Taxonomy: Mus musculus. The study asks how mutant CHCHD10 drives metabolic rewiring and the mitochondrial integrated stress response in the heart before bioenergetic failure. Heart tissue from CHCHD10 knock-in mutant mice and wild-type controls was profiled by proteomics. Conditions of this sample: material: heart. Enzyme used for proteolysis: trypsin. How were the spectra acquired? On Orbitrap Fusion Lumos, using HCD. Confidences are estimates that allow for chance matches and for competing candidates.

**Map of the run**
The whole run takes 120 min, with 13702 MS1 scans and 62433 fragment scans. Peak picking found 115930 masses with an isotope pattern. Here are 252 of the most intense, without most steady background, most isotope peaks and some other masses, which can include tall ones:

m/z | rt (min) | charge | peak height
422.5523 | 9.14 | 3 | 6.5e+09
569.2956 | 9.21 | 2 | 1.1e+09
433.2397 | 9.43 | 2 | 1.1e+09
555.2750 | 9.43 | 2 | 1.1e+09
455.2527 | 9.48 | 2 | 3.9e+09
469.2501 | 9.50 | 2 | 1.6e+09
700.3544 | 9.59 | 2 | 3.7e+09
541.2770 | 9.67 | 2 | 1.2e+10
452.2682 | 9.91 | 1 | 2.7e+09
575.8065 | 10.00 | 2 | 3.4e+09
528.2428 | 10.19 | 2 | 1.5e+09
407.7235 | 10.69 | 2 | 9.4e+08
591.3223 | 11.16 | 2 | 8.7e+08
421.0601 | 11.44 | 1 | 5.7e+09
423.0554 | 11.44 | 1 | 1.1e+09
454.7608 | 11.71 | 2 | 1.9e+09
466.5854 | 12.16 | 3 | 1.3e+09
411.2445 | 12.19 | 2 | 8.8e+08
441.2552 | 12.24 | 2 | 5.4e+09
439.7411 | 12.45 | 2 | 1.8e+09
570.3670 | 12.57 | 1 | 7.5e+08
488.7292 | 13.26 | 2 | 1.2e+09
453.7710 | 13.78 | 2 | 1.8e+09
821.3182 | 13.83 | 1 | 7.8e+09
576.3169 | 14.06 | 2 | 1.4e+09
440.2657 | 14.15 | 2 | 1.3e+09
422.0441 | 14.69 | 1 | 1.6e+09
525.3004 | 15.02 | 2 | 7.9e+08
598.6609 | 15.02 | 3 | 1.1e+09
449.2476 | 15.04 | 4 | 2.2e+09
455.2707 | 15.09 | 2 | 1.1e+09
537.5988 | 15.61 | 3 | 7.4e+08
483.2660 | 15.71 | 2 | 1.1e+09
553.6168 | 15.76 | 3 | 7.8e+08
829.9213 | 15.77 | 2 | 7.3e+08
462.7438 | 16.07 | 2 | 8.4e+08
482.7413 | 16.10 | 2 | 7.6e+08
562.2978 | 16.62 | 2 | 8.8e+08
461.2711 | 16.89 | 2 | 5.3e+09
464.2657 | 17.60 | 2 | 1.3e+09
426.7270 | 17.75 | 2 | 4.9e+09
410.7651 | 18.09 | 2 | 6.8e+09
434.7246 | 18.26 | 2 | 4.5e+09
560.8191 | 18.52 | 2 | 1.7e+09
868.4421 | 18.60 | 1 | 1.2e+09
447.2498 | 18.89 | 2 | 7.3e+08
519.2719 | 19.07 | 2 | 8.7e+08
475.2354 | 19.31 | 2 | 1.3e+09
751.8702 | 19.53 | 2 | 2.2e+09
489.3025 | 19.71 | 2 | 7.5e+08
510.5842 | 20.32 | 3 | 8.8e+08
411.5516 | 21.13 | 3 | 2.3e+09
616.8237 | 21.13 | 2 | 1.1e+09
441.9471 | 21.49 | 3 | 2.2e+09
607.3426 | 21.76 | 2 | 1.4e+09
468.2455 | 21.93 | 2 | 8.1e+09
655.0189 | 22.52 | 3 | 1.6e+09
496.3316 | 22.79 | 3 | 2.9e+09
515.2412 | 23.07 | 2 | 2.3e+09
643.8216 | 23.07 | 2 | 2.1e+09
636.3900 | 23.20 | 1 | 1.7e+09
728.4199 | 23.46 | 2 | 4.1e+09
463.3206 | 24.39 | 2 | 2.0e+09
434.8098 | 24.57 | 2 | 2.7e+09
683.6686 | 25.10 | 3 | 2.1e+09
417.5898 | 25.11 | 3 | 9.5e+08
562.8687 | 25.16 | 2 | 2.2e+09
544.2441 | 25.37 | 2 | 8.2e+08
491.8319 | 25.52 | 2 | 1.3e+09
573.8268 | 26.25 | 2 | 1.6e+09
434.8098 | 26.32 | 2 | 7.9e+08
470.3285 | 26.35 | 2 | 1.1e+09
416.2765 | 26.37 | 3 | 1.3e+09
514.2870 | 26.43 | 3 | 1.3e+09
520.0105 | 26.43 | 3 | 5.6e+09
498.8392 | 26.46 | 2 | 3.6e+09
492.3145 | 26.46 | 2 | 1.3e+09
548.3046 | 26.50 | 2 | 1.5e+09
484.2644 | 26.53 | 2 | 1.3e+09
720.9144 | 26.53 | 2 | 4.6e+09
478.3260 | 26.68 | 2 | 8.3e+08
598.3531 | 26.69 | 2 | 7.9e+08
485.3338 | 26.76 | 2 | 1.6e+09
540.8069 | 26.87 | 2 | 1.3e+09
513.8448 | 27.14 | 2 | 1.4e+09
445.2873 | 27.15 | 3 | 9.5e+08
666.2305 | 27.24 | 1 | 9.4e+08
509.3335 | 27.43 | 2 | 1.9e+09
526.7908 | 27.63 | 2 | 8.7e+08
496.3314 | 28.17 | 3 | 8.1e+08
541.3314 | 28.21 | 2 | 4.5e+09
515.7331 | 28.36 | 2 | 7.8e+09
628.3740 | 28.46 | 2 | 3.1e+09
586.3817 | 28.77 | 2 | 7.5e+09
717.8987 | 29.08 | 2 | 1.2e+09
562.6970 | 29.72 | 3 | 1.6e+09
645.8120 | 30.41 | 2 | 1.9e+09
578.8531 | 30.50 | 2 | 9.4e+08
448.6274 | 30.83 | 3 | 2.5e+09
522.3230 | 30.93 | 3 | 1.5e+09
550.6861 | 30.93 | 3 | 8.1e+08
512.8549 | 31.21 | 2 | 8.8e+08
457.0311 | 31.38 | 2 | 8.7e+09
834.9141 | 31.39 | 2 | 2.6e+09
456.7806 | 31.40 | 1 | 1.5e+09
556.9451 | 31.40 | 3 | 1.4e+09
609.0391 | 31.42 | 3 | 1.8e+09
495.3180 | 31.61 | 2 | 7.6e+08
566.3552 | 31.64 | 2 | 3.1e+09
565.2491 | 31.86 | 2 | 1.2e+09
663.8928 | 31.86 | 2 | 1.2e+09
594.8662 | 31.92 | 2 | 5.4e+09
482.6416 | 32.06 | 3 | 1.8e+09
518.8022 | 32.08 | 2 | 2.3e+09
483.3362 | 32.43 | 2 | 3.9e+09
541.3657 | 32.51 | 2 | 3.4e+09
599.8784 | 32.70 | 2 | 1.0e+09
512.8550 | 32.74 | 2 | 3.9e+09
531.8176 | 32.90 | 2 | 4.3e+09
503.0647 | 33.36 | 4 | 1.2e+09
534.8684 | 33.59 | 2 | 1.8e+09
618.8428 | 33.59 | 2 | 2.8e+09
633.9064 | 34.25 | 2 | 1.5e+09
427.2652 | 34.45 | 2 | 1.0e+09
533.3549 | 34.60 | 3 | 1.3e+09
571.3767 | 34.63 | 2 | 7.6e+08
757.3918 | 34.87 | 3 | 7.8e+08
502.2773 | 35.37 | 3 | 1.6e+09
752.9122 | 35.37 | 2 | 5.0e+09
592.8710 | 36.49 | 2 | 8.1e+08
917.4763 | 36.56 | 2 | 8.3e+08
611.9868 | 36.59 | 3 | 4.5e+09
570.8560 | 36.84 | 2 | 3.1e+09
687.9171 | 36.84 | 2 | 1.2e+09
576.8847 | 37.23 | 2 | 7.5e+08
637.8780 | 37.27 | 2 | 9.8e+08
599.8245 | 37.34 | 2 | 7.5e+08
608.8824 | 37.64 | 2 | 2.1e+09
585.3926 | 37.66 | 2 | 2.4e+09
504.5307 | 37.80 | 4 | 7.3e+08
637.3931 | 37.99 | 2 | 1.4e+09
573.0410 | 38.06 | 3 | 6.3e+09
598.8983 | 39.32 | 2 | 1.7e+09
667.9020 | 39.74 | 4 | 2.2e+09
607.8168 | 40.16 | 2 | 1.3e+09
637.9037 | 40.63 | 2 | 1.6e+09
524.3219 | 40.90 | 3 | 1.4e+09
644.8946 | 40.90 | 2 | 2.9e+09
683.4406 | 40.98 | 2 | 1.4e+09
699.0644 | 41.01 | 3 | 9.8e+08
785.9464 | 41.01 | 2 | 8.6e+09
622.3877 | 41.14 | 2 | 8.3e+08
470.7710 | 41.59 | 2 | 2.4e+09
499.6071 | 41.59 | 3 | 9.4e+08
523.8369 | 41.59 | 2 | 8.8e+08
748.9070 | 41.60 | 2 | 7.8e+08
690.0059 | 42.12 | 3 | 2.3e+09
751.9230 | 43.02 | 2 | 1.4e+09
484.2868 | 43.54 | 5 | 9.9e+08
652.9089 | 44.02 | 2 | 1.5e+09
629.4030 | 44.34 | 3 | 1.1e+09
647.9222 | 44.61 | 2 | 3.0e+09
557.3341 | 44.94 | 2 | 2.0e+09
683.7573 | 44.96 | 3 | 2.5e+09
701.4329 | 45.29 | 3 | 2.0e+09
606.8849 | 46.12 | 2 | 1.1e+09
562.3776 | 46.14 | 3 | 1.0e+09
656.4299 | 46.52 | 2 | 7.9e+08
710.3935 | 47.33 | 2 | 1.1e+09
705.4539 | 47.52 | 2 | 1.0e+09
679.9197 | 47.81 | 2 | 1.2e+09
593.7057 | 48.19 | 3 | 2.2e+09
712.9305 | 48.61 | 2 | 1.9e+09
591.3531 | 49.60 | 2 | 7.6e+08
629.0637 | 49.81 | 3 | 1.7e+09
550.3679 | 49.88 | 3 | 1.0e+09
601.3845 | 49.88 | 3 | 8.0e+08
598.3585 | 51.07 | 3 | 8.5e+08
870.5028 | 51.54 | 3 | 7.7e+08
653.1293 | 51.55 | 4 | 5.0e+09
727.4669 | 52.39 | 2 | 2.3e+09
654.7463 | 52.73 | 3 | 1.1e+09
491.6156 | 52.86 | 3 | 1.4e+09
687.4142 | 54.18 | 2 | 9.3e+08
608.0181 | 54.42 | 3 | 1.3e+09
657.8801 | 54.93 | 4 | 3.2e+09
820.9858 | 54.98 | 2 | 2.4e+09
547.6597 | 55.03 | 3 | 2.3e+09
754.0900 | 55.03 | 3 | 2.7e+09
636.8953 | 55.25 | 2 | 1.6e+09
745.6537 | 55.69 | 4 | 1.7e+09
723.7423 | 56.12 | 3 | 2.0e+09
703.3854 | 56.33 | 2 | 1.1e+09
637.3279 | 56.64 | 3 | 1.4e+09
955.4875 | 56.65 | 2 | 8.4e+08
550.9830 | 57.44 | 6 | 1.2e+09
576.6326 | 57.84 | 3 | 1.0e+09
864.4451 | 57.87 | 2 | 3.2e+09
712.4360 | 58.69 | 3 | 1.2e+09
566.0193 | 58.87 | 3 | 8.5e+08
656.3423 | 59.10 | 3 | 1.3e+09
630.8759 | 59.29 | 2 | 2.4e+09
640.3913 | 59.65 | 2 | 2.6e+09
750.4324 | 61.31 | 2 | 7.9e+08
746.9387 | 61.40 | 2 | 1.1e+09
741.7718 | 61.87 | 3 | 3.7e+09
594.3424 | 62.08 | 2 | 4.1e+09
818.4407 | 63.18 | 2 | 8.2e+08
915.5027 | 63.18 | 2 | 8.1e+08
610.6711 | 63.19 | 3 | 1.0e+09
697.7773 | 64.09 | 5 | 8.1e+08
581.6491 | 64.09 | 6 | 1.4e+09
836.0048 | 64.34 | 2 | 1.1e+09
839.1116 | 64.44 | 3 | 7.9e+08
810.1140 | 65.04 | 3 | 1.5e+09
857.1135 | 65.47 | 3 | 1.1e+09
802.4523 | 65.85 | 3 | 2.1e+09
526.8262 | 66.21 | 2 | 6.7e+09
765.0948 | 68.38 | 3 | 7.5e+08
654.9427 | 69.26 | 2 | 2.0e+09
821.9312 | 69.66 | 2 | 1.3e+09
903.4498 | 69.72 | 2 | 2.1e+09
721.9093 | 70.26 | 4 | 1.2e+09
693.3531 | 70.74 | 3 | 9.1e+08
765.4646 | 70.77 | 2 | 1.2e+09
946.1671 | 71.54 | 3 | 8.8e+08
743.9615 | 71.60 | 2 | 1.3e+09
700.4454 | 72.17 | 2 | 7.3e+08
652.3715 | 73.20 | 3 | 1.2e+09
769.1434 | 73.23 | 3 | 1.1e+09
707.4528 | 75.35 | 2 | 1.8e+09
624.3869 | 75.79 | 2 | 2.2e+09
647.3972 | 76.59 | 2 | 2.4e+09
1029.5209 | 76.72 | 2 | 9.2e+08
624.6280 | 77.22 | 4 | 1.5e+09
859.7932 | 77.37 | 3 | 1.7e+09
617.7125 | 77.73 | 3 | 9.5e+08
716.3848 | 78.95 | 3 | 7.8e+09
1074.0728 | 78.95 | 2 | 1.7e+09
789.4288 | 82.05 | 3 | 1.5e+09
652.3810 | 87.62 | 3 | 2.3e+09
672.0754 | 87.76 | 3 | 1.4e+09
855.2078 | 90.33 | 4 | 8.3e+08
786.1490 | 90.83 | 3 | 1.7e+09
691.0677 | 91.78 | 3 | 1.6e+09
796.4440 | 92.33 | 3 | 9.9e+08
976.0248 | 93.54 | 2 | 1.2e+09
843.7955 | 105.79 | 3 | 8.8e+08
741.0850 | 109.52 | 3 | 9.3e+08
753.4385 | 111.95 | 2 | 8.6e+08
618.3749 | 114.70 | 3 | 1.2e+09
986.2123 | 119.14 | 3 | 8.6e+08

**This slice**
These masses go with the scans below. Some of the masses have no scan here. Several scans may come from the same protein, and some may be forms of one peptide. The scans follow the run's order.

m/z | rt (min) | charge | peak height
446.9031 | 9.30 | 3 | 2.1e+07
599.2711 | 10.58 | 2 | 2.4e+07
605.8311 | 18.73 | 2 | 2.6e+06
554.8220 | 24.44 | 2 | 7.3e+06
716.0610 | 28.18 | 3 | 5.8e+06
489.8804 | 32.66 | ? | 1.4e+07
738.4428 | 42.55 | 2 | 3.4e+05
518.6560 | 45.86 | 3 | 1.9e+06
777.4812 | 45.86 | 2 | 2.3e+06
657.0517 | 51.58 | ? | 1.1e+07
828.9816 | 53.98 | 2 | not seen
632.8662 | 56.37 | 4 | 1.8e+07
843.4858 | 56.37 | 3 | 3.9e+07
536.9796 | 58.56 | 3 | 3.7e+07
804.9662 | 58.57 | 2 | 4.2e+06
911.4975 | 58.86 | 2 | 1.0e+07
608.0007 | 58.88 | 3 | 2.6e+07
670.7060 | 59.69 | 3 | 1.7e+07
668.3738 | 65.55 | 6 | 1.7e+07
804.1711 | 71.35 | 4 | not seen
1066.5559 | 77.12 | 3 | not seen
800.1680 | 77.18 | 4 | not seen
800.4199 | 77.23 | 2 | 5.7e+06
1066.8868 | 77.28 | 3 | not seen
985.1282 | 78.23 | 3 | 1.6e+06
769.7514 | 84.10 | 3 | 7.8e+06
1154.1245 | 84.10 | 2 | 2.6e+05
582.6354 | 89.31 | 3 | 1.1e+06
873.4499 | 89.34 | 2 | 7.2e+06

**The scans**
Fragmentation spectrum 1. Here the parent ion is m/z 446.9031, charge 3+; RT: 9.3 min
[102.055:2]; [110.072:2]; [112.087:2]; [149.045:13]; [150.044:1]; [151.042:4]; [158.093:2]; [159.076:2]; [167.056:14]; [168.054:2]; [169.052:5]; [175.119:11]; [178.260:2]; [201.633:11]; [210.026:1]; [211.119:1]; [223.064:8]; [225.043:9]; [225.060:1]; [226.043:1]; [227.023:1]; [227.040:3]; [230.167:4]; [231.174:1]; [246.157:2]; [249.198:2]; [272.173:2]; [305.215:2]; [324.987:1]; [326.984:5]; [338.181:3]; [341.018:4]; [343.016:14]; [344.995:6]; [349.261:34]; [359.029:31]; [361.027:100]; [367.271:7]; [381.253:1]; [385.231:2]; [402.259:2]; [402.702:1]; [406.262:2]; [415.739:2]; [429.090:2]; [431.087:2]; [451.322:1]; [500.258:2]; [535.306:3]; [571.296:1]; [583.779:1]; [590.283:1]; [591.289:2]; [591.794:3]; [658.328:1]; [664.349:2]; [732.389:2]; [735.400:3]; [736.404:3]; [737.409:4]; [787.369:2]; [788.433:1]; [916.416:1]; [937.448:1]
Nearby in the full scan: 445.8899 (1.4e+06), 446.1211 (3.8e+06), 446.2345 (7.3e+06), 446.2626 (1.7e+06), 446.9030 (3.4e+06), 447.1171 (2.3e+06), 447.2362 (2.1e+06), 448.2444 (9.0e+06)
First choice: (tmtpro)-TEESADARR, probable, 90%
Ions assigned: y1 (175.119) | y3^2 (201.633) | b2 (535.306) | y6^2 (338.181) | imm E (102.055) | y3-NH3 (385.231) | b3 (664.349) | y1-NH3 (158.093) | imm R-NH3 (112.087) | intact tag (305.215) | y3 (402.259) | b1 (406.262) | y4-NH3 (500.258) | y7-NH3 (787.369) | y6-NH3 (658.328) | b6 (937.448) | y8-NH3 (916.416) | y7^2 (402.702) | y5-NH3 (571.296)

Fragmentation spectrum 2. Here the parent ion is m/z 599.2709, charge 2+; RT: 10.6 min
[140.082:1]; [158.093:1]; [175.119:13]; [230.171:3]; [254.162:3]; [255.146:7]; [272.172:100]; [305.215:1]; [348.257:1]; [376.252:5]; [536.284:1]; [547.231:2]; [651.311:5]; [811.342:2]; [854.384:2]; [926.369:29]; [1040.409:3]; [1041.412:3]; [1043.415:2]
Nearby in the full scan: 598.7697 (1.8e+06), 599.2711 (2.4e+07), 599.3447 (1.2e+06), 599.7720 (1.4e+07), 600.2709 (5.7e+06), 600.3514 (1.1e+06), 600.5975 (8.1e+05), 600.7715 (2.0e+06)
First choice: (tmtpro)-AC(cam)DC(cam)DPR, confident, 99%
Ions assigned: y2 (272.172) | b5 (926.369) | y1 (175.119) | y2-NH3 (255.146) | b3 (651.311) | b1 (376.252) | y2-H2O (254.162) | y4 (547.231) | b4 (811.342) | b2 (536.284) | intact tag (305.215) | a1 (348.257) | y1-NH3 (158.093)

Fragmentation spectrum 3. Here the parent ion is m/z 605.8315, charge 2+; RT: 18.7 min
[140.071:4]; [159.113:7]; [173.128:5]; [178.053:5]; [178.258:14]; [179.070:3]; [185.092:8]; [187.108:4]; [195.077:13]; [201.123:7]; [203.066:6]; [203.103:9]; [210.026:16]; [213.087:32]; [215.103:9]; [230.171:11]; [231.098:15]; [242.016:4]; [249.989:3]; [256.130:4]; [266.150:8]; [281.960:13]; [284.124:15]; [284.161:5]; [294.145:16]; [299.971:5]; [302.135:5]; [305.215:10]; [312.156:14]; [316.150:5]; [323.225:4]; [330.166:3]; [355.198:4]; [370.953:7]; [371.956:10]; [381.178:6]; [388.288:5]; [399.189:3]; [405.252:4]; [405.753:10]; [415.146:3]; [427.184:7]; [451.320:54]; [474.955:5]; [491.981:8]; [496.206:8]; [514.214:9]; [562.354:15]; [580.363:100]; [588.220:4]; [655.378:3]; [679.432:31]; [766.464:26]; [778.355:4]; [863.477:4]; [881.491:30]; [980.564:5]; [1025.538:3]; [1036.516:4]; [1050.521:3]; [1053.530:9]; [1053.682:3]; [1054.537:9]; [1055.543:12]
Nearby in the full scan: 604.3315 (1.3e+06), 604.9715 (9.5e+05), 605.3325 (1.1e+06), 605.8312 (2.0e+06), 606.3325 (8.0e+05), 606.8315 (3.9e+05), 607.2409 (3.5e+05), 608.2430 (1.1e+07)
First choice: ETVDSVEK(tmtpro), confident, 99%
Ions assigned: y2 (580.363) | y1 (451.320) | b2-H2O (213.087) | y3 (679.432) | y5 (881.491) | y4 (766.464) | b2 (231.098) | y2-H2O (562.354) | internal-VDS-H2O (284.124) | b3-H2O (312.156) | intact tag (305.215) | b5-H2O (514.214) | a2 (203.103) | internal-VD (215.103) | internal-TV (201.123) | b4-H2O (427.184) | internal-SV-CO (159.113) | internal-DS (203.066) | internal-VDS (302.135) | y6 (980.564) | internal-TV-CO (173.128) | internal-TVD (316.150) | y5-H2O (863.477) | internal-SV (187.108) | b3 (330.166)

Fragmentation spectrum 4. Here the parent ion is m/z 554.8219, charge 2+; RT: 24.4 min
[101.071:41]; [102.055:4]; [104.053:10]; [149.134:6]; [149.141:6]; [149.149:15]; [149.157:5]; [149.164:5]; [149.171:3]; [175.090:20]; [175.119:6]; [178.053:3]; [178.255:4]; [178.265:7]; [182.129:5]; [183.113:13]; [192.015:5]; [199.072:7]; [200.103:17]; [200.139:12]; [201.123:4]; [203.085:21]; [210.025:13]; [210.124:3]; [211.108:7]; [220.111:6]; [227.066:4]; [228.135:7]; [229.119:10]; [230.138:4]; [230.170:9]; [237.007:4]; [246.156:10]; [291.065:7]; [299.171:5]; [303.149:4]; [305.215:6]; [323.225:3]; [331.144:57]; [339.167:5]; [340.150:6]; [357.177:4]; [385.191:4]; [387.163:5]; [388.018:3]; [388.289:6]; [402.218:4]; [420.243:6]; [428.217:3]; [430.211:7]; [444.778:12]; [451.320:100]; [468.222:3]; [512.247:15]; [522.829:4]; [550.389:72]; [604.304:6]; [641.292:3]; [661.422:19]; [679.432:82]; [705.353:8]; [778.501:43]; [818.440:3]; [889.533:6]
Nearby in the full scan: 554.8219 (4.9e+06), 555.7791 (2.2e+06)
First choice: MAQVEVK(tmtpro), probable, 95%
Ions assigned: y1 (451.320) | y3 (679.432) | y2 (550.389) | b3 (331.144) | y4 (778.501) | imm Q (101.071) | b2 (203.085) | a2 (175.090) | y3-H2O (661.422) | internal-AQ (200.103) | y5-H2O^2 (444.778) | internal-QV-CO (200.139) | internal-VE (229.119) | imm M (104.053) | b4 (430.211) | internal-VE-H2O (211.108) | internal-QV (228.135) | y5-NH3 (889.533) | intact tag (305.215) | internal-AQV (299.171) | internal-QVE-H2O (339.167) | internal-VE-CO (201.123) | a3 (303.149) | a4 (402.218) | internal-QVE (357.177) | imm E (102.055) | b6-NH3 (641.292) | internal-AQVE (428.217)

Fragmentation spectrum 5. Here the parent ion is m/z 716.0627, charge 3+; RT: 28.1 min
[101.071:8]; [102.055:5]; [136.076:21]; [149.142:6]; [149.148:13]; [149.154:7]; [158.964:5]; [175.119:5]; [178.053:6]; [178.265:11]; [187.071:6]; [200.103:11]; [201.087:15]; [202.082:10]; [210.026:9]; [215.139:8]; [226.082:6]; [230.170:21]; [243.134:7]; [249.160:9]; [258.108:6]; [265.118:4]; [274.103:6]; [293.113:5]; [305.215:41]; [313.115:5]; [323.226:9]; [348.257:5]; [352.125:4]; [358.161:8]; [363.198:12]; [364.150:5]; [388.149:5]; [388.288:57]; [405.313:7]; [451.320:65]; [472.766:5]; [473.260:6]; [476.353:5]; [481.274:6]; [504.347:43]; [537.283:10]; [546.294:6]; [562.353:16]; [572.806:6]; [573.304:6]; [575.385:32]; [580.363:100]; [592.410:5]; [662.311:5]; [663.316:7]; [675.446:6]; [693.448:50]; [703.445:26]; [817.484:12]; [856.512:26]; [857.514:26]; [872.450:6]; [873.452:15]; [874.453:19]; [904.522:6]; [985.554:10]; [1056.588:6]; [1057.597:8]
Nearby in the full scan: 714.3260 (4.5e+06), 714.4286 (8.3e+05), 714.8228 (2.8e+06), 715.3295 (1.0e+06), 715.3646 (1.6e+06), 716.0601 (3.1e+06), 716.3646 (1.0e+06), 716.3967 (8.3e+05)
First choice: K(tmtpro)AAQNSGEAEYIEK(tmtpro), confident, 99%
Ions assigned: y2 (580.363) | y1 (451.320) | y3 (693.448) | b2 (504.347) | intact tag (305.215) | b3 (575.385) | y4 iso1 (857.514) | y4 (856.512) | b4 (703.445) | imm Y (136.076) | y2-H2O (562.353) | internal-EA (201.087) | b5 (817.484) | internal-AQ (200.103) | y5 (985.554) | internal-NS (202.082) | b8-NH3^2 (537.283) | internal-IE-CO (215.139) | imm Q (101.071) | a1 (405.313) | internal-IE (243.134) | b9-NH3^2 iso1 (573.304) | internal-GE (187.071) | b6 (904.522) | internal-GEA (258.108) | b9-NH3^2 (572.806) | a4 (675.446) | internal-SGE (274.103) | b7^2 (481.274) | y6 (1056.588) | internal-AEY (364.150) | internal-NSGE (388.149) | a2 (476.353) | imm E (102.055) | b7-NH3^2 (472.766) | internal-EY (293.113) | internal-EY-CO (265.118)

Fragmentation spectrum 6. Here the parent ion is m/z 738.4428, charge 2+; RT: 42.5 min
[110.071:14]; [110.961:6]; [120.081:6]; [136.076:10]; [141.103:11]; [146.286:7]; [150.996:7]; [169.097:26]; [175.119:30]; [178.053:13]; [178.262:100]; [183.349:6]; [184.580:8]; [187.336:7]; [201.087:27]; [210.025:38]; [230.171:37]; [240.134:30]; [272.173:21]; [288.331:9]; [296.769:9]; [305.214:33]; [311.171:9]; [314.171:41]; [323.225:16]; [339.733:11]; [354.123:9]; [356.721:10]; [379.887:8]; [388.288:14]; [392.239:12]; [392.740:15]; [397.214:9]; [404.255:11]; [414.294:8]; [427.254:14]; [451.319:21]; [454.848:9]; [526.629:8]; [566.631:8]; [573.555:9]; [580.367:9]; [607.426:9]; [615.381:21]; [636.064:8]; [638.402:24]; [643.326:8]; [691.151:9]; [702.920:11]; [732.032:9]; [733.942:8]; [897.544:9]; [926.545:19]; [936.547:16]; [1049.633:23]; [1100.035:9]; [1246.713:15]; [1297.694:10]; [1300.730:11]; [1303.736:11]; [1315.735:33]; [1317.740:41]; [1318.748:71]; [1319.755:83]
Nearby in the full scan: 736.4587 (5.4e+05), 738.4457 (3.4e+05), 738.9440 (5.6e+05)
First choice: AELLLEEAK(tmtpro)R, confident, 99%
Ions assigned: b3 (314.171) | intact tag (305.214) | y1 (175.119) | b2 (201.087) | y8^2 (638.402) | y6 (1049.633) | y5 (936.547) | b4 (427.254) | y9^2 (702.920) | y2 (607.426)

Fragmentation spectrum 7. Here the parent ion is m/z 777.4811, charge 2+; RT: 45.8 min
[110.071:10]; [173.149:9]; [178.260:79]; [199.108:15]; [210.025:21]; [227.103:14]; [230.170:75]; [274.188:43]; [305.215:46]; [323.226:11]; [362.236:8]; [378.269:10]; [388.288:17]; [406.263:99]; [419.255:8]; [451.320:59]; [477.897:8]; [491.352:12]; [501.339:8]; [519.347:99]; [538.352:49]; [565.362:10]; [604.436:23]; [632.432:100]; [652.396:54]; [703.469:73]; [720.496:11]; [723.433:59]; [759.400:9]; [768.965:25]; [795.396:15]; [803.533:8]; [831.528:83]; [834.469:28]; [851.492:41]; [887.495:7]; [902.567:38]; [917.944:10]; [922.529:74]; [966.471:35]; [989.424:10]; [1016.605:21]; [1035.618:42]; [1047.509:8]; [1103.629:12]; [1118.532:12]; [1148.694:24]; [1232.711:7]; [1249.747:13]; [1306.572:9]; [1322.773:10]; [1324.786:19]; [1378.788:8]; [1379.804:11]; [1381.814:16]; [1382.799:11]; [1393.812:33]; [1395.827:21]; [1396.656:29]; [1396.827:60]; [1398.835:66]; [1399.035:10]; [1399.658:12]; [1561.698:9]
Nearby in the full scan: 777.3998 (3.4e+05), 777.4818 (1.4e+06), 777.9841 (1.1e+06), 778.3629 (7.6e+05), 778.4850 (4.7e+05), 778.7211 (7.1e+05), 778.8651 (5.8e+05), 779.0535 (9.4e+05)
First choice: (tmtpro)-TLLAQANSK(tmtpro), confident, 99%
Ions assigned: b3 (632.432) | b2 (519.347) | b1 (406.263) | b5 (831.528) | y6 (922.529) | b4 (703.469) | y4 (723.433) | y1 (451.320) | y3 (652.396) | y2 (538.352) | intact tag (305.215) | y7 (1035.618) | y5 (851.492) | b6 (902.567) | y5-NH3 (834.469) | precursor-NH3^2 (768.965) | y8 (1148.694) | a3 (604.436) | b7 (1016.605) | a2 (491.352) | a1 (378.269) | b2-H2O (501.339) | a5 (803.533)

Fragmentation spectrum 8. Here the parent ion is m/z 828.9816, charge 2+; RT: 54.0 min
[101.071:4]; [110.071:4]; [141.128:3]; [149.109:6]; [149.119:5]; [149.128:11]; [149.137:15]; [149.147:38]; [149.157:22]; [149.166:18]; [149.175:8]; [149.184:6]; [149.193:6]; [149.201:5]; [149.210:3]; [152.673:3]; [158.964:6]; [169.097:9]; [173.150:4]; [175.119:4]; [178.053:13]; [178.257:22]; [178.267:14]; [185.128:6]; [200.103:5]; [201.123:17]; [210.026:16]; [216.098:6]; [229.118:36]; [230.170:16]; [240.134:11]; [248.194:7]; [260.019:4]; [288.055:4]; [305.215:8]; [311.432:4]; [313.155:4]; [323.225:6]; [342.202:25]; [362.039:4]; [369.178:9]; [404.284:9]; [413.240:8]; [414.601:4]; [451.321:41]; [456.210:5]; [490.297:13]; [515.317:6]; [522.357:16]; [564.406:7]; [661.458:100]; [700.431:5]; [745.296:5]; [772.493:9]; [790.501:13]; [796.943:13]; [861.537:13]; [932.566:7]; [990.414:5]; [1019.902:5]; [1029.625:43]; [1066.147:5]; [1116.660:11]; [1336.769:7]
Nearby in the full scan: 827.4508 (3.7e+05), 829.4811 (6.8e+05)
First choice: DILAQSPAAEPLK(tmtpro), confident, 99%
Ions assigned: y3 (661.458) | y7 (1029.625) | y1 (451.321) | b2 (229.118) | b3 (342.202) | a2 (201.123) | y4 (790.501) | y5 (861.537) | internal-PAA (240.134) | y8 (1116.660) | y4-H2O (772.493) | internal-PA (169.097) | internal-PAAE (369.178) | b4 (413.240) | intact tag (305.215) | y6 (932.566) | y2 (564.406) | internal-LA (185.128) | y7^2 (515.317) | internal-QS (216.098) | internal-AQ (200.103) | imm Q (101.071)

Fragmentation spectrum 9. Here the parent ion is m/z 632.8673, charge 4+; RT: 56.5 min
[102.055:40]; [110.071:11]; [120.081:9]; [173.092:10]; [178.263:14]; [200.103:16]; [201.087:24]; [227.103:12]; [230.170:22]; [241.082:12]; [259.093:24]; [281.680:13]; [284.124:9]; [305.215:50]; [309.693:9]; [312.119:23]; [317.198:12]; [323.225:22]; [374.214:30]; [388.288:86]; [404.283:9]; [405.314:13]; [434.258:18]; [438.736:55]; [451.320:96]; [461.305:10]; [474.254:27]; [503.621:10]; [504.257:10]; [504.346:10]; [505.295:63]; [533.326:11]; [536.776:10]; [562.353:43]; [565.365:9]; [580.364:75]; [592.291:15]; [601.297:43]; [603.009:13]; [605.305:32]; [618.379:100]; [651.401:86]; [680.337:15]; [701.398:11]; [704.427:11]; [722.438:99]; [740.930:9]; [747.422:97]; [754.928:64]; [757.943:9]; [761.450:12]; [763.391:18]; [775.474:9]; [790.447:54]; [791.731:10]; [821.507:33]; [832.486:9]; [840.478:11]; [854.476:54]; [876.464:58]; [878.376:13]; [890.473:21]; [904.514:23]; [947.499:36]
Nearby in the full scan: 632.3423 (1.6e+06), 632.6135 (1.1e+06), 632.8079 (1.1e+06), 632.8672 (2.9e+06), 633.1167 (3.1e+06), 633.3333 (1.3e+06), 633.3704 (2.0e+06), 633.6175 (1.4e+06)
First choice: (tmtpro)-EALEEAEK(tmtpro)AQVAAEK(tmtpro), confident, 99%
Ions assigned: b3 (618.379) | y4 (722.438) | b4 (747.422) | y1 (451.320) | y3 (651.401) | y2 (580.364) | b8^2 (754.928) | b2 (505.295) | b5 (876.464) | b9^2 (790.447) | b10^2 (854.476) | intact tag (305.215) | y2-H2O (562.353) | imm E (102.055) | b6 (947.499) | y5 (821.507) | internal-EE (259.093) | internal-EA (201.087) | b1 (434.258) | internal-AQ (200.103) | y2-H2O^2 (281.680) | internal-EE-H2O (241.082) | y3-H2O^2 (317.198) | internal-EK(tmtpro)AQ (761.450) | y4-H2O (704.427) | internal-EA-CO (173.092) | internal-K(tmtpro)A (504.346)

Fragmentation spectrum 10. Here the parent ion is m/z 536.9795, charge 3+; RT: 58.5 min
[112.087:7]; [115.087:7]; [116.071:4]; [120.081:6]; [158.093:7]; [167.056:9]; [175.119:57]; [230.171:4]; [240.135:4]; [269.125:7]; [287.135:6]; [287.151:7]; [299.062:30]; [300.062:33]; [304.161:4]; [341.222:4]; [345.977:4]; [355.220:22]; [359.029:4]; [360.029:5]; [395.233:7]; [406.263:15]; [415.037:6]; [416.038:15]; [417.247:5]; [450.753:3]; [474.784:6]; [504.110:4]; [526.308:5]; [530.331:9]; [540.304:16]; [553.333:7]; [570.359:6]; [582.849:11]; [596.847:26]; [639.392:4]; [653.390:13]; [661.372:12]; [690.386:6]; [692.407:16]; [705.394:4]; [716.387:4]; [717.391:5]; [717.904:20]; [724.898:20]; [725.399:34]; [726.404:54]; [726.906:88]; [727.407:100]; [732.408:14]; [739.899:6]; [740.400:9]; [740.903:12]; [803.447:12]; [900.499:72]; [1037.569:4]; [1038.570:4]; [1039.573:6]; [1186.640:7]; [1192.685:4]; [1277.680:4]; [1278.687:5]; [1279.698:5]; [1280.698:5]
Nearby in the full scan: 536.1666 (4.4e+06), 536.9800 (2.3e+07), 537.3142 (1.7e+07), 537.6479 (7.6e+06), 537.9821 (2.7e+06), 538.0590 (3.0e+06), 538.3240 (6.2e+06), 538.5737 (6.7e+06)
First choice: (tmtpro)-TFRPAAMLIER, confident, 99%
Ions assigned: y8 (900.499) | y1 (175.119) | b8^2 (596.847) | b3^2 (355.220) | b10^2 (717.904) | b7^2 (540.304) | b3-NH3 (692.407) | b1 (406.263) | y6 (732.408) | b9^2 (653.390) | y5 (661.372) | y7 (803.447) | y4 (530.331) | b2 (553.333) | b4-NH3^2 (395.233) | y1-NH3 (158.093) | imm R-NH3 (112.087) | y10-NH3 (1186.640) | imm F (120.081) | y2-NH3 (287.135) | y9-NH3 (1039.573) | b6^2 (474.784) | y3 (417.247) | internal-PAA (240.135) | y2 (304.161) | b8 (1192.685) | y8^2 (450.753)

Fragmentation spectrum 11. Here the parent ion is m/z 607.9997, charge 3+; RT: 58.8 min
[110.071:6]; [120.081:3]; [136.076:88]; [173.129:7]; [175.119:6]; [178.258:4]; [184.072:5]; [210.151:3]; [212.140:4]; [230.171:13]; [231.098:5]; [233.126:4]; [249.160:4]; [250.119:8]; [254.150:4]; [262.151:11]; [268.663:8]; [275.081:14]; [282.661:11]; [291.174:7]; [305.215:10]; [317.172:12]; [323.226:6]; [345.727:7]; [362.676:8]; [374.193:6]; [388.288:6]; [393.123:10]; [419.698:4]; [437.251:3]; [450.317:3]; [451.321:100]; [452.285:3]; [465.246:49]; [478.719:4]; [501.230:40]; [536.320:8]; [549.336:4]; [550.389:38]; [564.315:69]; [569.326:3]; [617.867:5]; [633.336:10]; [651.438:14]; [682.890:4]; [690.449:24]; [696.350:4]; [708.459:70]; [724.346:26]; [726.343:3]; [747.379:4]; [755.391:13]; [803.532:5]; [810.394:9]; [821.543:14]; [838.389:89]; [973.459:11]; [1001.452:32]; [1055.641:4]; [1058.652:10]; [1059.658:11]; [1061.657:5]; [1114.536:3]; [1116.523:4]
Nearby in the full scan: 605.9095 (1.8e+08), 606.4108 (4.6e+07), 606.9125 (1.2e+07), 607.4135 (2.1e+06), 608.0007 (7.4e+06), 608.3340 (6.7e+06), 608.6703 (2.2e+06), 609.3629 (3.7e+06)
First choice: (tmtpro)-C(cam)VC(cam)NYLGTVK(tmtpro), confident, 99%
Ions assigned: y1 (451.321) | b4 (838.389) | imm Y (136.076) | y4 (708.459) | b2 (564.315) | b1 (465.246) | y2 (550.389) | b5 (1001.452) | b3 (724.346) | y4-H2O (690.449) | y3 (651.438) | internal-C(cam)N (275.081) | y5 (821.543) | a5 (973.459) | intact tag (305.215) | a4 (810.394) | a2 (536.320) | y4-H2O^2 (345.727) | y5-H2O (803.532) | a3 (696.350) | a1 (437.251) | b6 (1114.536)

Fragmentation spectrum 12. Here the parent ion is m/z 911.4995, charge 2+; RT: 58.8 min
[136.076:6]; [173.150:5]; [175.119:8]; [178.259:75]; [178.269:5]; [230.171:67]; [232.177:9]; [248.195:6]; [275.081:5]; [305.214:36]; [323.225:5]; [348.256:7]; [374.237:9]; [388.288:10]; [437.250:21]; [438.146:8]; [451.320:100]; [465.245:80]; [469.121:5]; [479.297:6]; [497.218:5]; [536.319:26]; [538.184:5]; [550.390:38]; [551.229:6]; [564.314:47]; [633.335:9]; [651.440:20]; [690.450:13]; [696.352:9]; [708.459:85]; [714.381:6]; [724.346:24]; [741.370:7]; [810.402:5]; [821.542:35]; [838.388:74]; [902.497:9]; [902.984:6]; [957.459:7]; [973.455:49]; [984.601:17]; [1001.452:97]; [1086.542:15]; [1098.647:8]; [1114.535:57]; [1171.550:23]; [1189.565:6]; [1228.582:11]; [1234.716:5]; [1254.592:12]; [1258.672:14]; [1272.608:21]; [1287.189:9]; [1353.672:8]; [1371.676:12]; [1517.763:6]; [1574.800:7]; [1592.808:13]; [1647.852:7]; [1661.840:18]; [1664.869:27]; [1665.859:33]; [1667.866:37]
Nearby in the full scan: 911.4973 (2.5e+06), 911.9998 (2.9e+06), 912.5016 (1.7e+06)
The same neutral mass as scan 11, at another charge and at about the same time. The peaks in common include that scan's b4, b5, b6, y1, y2, y3, y4 and y5.
First choice: (tmtpro)-C(cam)VC(cam)NYLGTVK(tmtpro), confident, 99%
Ions assigned: y1 (451.320) | b5 (1001.452) | y4 (708.459) | b1 (465.245) | b4 (838.388) | b6 (1114.535) | a5 (973.455) | b2 (564.314) | y2 (550.390) | intact tag (305.214) | y5 (821.542) | a2 (536.319) | b3 (724.346) | b7 (1171.550) | b8 (1272.608) | a1 (437.250) | y3 (651.440) | y6 (984.601) | a6 (1086.542) | y8 (1258.672) | y4-H2O (690.450) | b8-H2O (1254.592) | b9 (1371.676) | a3 (696.352) | precursor-H2O^2 (902.497) | internal-C(cam)NY (438.146) | y7 (1098.647) | b9-H2O (1353.672) | imm Y (136.076) | precursor-NH3^2 (902.984) | internal-C(cam)NYL (551.229) | internal-C(cam)N (275.081)

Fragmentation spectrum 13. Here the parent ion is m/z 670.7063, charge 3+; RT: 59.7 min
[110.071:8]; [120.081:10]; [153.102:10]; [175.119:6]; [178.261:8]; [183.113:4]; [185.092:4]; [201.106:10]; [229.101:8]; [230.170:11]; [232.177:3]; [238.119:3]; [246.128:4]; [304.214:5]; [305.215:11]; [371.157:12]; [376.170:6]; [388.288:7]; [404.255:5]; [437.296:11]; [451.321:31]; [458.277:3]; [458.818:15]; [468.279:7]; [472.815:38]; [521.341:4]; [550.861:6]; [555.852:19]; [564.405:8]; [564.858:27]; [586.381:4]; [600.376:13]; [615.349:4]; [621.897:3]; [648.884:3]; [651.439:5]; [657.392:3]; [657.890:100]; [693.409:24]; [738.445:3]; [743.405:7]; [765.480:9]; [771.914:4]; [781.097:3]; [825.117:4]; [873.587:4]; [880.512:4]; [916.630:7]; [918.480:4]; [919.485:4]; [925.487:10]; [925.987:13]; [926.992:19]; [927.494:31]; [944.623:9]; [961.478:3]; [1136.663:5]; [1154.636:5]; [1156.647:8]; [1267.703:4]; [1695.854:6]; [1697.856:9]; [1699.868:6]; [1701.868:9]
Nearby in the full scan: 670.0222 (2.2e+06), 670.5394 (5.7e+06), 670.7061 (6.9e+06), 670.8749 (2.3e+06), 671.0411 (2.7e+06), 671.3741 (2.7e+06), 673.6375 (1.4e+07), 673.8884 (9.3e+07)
First choice: (tmtpro)-YFQMSLEAEK(tmtpro)R, probable, 90%
Ions assigned: intact tag (305.215) | imm F (120.081) | b1 (468.279) | b3 (743.405) | y1 (175.119) | y2^2 (304.214) | y7 (1136.663) | y4^2 (404.255) | y10^2 (771.914) | b2 (615.349) | y8 (1267.703) | b5 (961.478)

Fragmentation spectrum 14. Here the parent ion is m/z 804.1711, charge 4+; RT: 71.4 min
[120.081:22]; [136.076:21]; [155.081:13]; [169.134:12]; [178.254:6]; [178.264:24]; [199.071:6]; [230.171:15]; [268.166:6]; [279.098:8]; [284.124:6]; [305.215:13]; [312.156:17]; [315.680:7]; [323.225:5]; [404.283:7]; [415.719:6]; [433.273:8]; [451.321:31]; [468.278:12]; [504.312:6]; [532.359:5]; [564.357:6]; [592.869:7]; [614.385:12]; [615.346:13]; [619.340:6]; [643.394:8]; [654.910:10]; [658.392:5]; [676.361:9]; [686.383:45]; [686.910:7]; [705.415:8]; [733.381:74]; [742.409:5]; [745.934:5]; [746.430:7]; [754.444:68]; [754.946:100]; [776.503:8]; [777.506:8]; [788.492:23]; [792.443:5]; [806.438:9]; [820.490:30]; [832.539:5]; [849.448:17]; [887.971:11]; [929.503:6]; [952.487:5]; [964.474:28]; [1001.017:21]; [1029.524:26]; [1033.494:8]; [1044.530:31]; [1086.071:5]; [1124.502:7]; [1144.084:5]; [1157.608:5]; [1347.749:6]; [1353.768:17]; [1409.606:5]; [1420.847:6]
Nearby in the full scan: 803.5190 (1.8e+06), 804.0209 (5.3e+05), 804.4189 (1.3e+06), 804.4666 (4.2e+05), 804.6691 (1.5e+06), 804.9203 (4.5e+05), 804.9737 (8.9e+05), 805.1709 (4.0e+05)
First choice: (tmtpro)-YFAYDC(cam)ESSFPGISTGPM(ox)K(tmtpro)K(tmtpro), confident, 99%
Ions assigned: b3 (686.383) | y1 (451.321) | y10^2 (820.490) | b5 (964.474) | y10-CH4SO^2 (788.492) | imm F (120.081) | imm Y (136.076) | b4 (849.448) | b2 (615.346) | intact tag (305.215) | b1 (468.278) | y7-CH4SO^2 (654.910) | y6^2 (643.394) | y7^2 (686.910) | y5^2 (592.869) | b6 (1124.502) | internal-PGI (268.166) | y4^2 (564.357) | b9-H2O (1409.606) | a3 (658.392) | y4-CH4SO^2 (532.359)

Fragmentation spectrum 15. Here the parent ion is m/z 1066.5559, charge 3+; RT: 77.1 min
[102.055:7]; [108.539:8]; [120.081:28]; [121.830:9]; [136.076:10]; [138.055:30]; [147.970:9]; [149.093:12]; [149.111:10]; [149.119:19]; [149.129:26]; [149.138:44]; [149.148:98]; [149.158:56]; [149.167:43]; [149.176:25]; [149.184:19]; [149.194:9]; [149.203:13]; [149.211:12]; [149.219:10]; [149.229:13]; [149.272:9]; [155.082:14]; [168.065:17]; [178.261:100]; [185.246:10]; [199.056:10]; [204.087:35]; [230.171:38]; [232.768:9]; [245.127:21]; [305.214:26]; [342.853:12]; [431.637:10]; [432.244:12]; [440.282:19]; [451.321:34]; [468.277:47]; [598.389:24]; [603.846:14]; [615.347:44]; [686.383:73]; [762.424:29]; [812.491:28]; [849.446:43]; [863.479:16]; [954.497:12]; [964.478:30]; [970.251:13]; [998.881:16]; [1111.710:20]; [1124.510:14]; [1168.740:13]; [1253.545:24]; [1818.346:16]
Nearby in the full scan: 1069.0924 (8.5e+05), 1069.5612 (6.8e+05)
Relative to scan 14, the neutral mass is about 16.01 Da lighter. The peaks in common include that scan's b1, b2, b3, b4, b5, b6 and y1. Shifted by that mass, divided by the ion's charge: that scan's y10^2 to 812.491.
First choice: (tmtpro)-YFAYDC(cam)ESSFPGISTGPMK(tmtpro)K(tmtpro), confident, 99%
Ions assigned: b3 (686.383) | b1 (468.277) | b2 (615.347) | b4 (849.446) | y1 (451.321) | b5 (964.478) | imm F (120.081) | y10^2 (812.491) | intact tag (305.214) | b7 (1253.545) | y4 (1111.710) | a1 (440.282) | b6 (1124.510) | y5 (1168.740) | imm Y (136.076) | imm E (102.055)

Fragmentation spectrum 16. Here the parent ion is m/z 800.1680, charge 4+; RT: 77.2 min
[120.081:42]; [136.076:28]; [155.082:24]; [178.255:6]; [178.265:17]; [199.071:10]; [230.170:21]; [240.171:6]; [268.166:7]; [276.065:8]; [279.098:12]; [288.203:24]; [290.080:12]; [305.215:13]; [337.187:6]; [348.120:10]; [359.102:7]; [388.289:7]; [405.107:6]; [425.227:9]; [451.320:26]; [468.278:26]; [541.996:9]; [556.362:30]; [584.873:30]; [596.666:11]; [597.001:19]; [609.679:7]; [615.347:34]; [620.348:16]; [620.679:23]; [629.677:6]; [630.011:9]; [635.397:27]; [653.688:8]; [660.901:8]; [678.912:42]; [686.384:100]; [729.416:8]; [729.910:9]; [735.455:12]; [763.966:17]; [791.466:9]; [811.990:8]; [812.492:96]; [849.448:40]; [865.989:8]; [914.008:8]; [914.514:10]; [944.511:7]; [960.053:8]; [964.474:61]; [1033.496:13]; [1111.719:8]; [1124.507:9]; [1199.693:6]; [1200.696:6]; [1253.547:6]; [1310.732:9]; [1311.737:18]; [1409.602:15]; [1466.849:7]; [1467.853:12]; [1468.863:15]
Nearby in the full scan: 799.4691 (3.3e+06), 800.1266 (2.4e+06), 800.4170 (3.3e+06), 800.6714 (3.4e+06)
The same neutral mass as scan 15, at another charge and at about the same time. The peaks in common include scan 15's b3, b4, b5, b6, b7, y1, y4 and y10^2.
First choice: (tmtpro)-YFAYDC(cam)ESSFPGISTGPMK(tmtpro)K(tmtpro), confident, 99%
Ions assigned: b3 (686.384) | y10^2 (812.492) | b5 (964.474) | y7^2 (678.912) | imm F (120.081) | b4 (849.448) | b2 (615.347) | y5^2 (584.873) | y4^2 (556.362) | imm Y (136.076) | y6^2 (635.397) | b1 (468.278) | y1 (451.320) | internal-PG (155.082) | y9^2 (763.966) | b9-H2O (1409.602) | intact tag (305.215) | internal-YD (279.098) | internal-C(cam)E (290.080) | y8^2 (735.455) | b6 (1124.507) | y10^3 (541.996) | y4 (1111.719) | internal-DC(cam) (276.065) | internal-PGI (268.166) | internal-DC(cam)E (405.107) | b7 (1253.547)

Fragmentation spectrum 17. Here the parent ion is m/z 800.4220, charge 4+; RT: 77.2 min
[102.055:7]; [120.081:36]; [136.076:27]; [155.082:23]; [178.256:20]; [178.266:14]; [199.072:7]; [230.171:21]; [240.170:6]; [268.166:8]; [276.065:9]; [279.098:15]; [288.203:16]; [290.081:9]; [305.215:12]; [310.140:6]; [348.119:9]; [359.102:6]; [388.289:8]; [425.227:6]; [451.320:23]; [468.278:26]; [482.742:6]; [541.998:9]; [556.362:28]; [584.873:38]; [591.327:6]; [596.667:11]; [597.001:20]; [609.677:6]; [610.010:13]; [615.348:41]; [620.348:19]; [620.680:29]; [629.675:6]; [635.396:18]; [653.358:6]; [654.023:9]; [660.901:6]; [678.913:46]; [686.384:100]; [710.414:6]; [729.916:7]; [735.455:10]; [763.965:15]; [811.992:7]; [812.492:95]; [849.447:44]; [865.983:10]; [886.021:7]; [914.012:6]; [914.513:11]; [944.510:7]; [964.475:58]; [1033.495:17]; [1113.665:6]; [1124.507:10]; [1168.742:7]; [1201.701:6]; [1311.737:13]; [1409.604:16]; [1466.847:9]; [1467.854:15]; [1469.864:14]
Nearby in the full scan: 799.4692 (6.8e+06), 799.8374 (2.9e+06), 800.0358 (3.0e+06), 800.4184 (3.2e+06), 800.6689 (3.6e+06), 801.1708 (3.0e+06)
First choice: (tmtpro)-YFAYDC(cam)ESSFPGISTGPMK(tmtpro)K(tmtpro) via the M+1 peak, confident, 99%
Ions assigned: b3 (686.384) | y10^2 (812.492) | b5 (964.475) | y7^2 (678.913) | b4 (849.447) | b2 (615.348) | y5^2 (584.873) | imm F (120.081) | y4^2 (556.362) | imm Y (136.076) | b1 (468.278) | internal-PG (155.082) | y1 (451.320) | y6^2 (635.396) | b9-H2O (1409.604) | y9^2 (763.965) | internal-YD (279.098) | intact tag (305.215) | b6 (1124.507) | y8^2 (735.455) | y10^3 (541.998) | internal-C(cam)E (290.081) | internal-DC(cam) (276.065) | internal-PGI (268.166) | y5 (1168.742) | imm E (102.055) | y11^2 (886.021)

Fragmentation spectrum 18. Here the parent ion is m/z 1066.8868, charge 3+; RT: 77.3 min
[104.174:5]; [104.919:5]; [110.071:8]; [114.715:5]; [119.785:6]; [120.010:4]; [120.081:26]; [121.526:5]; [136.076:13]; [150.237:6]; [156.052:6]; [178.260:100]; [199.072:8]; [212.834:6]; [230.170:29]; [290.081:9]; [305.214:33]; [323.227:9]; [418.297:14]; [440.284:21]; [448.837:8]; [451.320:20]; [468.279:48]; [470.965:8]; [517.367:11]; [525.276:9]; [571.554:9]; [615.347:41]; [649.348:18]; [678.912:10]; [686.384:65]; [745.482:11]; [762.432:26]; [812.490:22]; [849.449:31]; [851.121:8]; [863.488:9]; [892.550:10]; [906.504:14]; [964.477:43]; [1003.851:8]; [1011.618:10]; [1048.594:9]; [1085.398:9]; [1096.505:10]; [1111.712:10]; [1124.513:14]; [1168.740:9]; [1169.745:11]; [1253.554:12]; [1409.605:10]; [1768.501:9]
First choice: (tmtpro)-YFAYDC(cam)ESSFPGISTGPMK(tmtpro)K(tmtpro) via the M+1 peak, confident, 99%
Ions assigned: b3 (686.384) | b1 (468.279) | b5 (964.477) | b2 (615.347) | intact tag (305.214) | b4 (849.449) | imm F (120.081) | y10^2 (812.490) | a1 (440.284) | y1 (451.320) | b6 (1124.513) | imm Y (136.076) | b7 (1253.554) | y5 iso1 (1169.745) | y4 (1111.712) | b9-H2O (1409.605) | a6 (1096.505) | y7^2 (678.912) | y5 (1168.740) | internal-C(cam)E (290.081)

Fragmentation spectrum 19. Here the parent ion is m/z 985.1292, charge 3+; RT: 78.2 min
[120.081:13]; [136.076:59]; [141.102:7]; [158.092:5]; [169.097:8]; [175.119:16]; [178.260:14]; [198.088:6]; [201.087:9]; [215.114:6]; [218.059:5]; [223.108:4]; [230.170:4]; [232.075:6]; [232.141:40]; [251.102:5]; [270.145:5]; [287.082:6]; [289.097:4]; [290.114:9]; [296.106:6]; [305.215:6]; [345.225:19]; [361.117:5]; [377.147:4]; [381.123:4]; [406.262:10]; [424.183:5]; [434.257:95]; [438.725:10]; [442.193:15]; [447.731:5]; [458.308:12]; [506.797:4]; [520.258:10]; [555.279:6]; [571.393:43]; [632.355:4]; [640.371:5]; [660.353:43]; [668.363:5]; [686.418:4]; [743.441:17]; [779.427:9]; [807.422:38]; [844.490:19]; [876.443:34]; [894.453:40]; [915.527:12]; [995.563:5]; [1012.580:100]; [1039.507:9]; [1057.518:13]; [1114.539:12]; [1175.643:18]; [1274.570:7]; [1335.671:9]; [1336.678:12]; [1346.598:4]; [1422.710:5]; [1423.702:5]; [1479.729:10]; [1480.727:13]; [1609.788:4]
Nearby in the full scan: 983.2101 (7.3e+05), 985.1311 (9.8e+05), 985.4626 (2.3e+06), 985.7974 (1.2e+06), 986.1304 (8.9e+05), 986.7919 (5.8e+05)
First choice: (tmtpro)-EPEFSYGC(cam)AEGSC(cam)YPATGDLLIGR, confident, 99%
Ions assigned: y10 (1012.580) | b1 (434.257) | imm Y (136.076) | y5 (571.393) | b3 (660.353) | b5 (894.453) | y2 (232.141) | b4 (807.422) | b5-H2O (876.443) | y8 (844.490) | y3 (345.225) | y11 (1175.643) | y7 (743.441) | y1 (175.119) | internal-PATGD (442.193) | imm F (120.081) | b6 (1057.518) | y14 iso1 (1480.727) | y9 (915.527) | y12 iso1 (1336.678) | b7 (1114.539) | y4 (458.308) | y14 (1479.729) | a1 (406.262) | b6-H2O (1039.507) | internal-AE (201.087) | a4 (779.427) | y12 (1335.671) | internal-PA (169.097) | b8 (1274.570) | internal-PA-CO (141.102) | internal-C(cam)A (232.075) | internal-PATGDL (555.279) | intact tag (305.215) | y2-NH3 (215.114) | internal-GC(cam) (218.059) | y13 iso1 (1423.702) | internal-C(cam)AE (361.117) | y13 (1422.710) | internal-SY (251.102) | y1-NH3 (158.092) | internal-PAT (270.145) | y6 (686.418) | internal-YGC(cam) (381.123) | internal-SY-CO (223.108) | y10^2 (506.797) | a3 (632.355) | internal-GC(cam)A (289.097)

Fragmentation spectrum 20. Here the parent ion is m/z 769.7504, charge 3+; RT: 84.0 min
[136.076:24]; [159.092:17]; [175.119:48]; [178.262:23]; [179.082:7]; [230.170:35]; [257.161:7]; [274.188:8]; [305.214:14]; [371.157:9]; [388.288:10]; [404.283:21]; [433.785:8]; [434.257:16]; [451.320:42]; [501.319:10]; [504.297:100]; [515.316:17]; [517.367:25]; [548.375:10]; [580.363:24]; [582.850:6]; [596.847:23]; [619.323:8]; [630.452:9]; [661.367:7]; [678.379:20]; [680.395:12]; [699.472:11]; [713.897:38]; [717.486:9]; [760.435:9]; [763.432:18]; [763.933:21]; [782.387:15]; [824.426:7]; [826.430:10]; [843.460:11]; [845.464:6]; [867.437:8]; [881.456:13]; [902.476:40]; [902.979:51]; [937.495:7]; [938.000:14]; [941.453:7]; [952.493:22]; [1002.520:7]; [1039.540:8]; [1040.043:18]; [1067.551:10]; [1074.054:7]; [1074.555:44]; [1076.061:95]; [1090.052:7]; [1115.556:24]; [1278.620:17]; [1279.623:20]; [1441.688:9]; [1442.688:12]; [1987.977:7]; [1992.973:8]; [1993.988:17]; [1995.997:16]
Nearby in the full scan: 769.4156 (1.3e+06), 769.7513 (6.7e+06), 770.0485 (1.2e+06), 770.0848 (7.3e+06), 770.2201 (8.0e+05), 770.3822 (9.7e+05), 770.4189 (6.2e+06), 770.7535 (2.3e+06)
First choice: (tmtpro)-EK(tmtpro)YYYAVYDMVVR, confident, 99%
Ions assigned: y4 (504.297) | b9^2 iso1 (902.979) | y1 (175.119) | b9^2 (902.476) | b6^2 (713.897) | y9 (1115.556) | imm Y (136.076) | b4^2 (596.847) | y8 (952.493) | b7^2 iso1 (763.933) | b5^2 (678.379) | y10 iso1 (1279.623) | b7^2 (763.432) | b3^2 (515.316) | y10 (1278.620) | b1 (434.257) | y6 (782.387) | intact tag (305.214) | y12^2 iso1 (938.000) | y7 (881.456) | y11 iso1 (1442.688) | y11 (1441.688) | b2^2 (433.785) | y2 (274.188) | y5 (619.323) | y2-NH3 (257.161) | y12^2 (937.495)

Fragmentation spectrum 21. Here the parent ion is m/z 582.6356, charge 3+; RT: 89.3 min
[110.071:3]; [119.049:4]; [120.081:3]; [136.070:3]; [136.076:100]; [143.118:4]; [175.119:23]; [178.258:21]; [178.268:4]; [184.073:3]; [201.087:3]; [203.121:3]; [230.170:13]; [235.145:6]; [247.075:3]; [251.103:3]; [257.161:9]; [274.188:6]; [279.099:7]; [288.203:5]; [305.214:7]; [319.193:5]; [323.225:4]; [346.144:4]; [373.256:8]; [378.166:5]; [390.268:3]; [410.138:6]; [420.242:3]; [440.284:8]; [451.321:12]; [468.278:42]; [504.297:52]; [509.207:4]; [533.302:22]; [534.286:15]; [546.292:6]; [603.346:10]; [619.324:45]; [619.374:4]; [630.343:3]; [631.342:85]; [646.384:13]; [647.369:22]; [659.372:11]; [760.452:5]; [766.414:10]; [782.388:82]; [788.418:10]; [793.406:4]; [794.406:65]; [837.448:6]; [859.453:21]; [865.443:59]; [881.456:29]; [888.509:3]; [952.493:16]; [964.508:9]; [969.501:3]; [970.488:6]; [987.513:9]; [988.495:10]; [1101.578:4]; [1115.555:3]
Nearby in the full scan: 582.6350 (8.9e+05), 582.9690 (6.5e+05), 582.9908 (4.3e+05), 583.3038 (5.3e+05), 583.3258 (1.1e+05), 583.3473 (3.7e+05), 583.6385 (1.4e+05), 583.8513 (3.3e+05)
Relative to scan 20, the neutral mass is about 561.34 Da lighter. Shared peaks include that scan's y1, y2, y4, y5, y6, y7, y8 and y9.
First choice: (tmtpro)-YYYAVYDMVVR, confident, 99%
Ions assigned: imm Y (136.076) | b2 (631.342) | y6 (782.388) | b3 (794.406) | b4 (865.443) | y4 (504.297) | y5 (619.324) | b1 (468.278) | y7 (881.456) | y1 (175.119) | y8 (952.493) | a3 (766.414) | a2 (603.346) | b5 (964.508) | y2-NH3 (257.161) | a1 (440.284) | y3 (373.256) | internal-YD (279.099) | intact tag (305.214) | a4 (837.448) | internal-YDM (410.138) | y2 (274.188) | internal-VYD (378.166) | internal-DMV (346.144) | internal-VYDM (509.207) | internal-DM (247.075) | internal-YD-CO (251.103) | y9 (1115.555)

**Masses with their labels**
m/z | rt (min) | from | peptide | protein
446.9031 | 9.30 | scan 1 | (tmtpro)-TEESADARR | Lamb1
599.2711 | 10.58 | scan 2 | (tmtpro)-AC(cam)DC(cam)DPR | Lamb1 (or a close relative)
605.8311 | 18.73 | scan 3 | ETVDSVEK(tmtpro) | Lamb1
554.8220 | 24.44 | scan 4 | MAQVEVK(tmtpro) | Lamb1
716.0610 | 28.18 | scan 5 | K(tmtpro)AAQNSGEAEYIEK(tmtpro) | Lamb1
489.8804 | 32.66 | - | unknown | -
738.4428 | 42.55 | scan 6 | AELLLEEAK(tmtpro)R | Lamb1
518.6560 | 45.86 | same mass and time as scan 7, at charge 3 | (tmtpro)-TLLAQANSK(tmtpro) | Lamb1
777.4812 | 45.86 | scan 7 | (tmtpro)-TLLAQANSK(tmtpro) | Lamb1
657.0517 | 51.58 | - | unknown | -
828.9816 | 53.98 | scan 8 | DILAQSPAAEPLK(tmtpro) | Lamb1
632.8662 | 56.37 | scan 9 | (tmtpro)-EALEEAEK(tmtpro)AQVAAEK(tmtpro) | Lamb1
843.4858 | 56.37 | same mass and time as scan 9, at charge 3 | (tmtpro)-EALEEAEK(tmtpro)AQVAAEK(tmtpro) | Lamb1
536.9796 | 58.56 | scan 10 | (tmtpro)-TFRPAAMLIER | Lamb1
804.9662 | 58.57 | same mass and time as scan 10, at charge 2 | (tmtpro)-TFRPAAMLIER | Lamb1
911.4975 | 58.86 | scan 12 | (tmtpro)-C(cam)VC(cam)NYLGTVK(tmtpro) | Lamb1
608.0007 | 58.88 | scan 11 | (tmtpro)-C(cam)VC(cam)NYLGTVK(tmtpro) | Lamb1
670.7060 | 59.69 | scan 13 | (tmtpro)-YFQMSLEAEK(tmtpro)R | Lamb1
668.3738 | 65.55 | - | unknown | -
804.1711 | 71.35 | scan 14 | (tmtpro)-YFAYDC(cam)ESSFPGISTGPM(ox)K(tmtpro)K(tmtpro) | Lamb1
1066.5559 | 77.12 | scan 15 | (tmtpro)-YFAYDC(cam)ESSFPGISTGPMK(tmtpro)K(tmtpro) | Lamb1
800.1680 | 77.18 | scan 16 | (tmtpro)-YFAYDC(cam)ESSFPGISTGPMK(tmtpro)K(tmtpro) | Lamb1
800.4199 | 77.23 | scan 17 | (tmtpro)-YFAYDC(cam)ESSFPGISTGPMK(tmtpro)K(tmtpro) via the M+1 peak | Lamb1
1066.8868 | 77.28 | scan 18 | (tmtpro)-YFAYDC(cam)ESSFPGISTGPMK(tmtpro)K(tmtpro) via the M+1 peak | Lamb1
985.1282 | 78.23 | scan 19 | (tmtpro)-EPEFSYGC(cam)AEGSC(cam)YPATGDLLIGR | Lamb1
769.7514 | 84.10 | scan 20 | (tmtpro)-EK(tmtpro)YYYAVYDMVVR | Lamb1
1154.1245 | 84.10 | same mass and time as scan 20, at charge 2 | (tmtpro)-EK(tmtpro)YYYAVYDMVVR | Lamb1
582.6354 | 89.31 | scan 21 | (tmtpro)-YYYAVYDMVVR | Lamb1
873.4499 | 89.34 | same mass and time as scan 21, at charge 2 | (tmtpro)-YYYAVYDMVVR | Lamb1

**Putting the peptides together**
- Scans 1, 2, 3, 4, 5, 6, 7, 8, 9, 10, 11, 12, 13, 14, 15, 16, 17, 18, 19, 20 and 21: 16 peptides of Laminin subunit beta-1 (Lamb1, P02469). These scans cover residues 23-46, 142-152, 165-184, 256-268, 1028-1037, 1131-1137, 1218-1225, 1232-1244, 1264-1270, 1324-1334, 1571-1580, 1597-1611, 1661-1674, 1709-1717 and 1728-1736 of its 1786 residues. 1 of the peptides could also come from a close relative.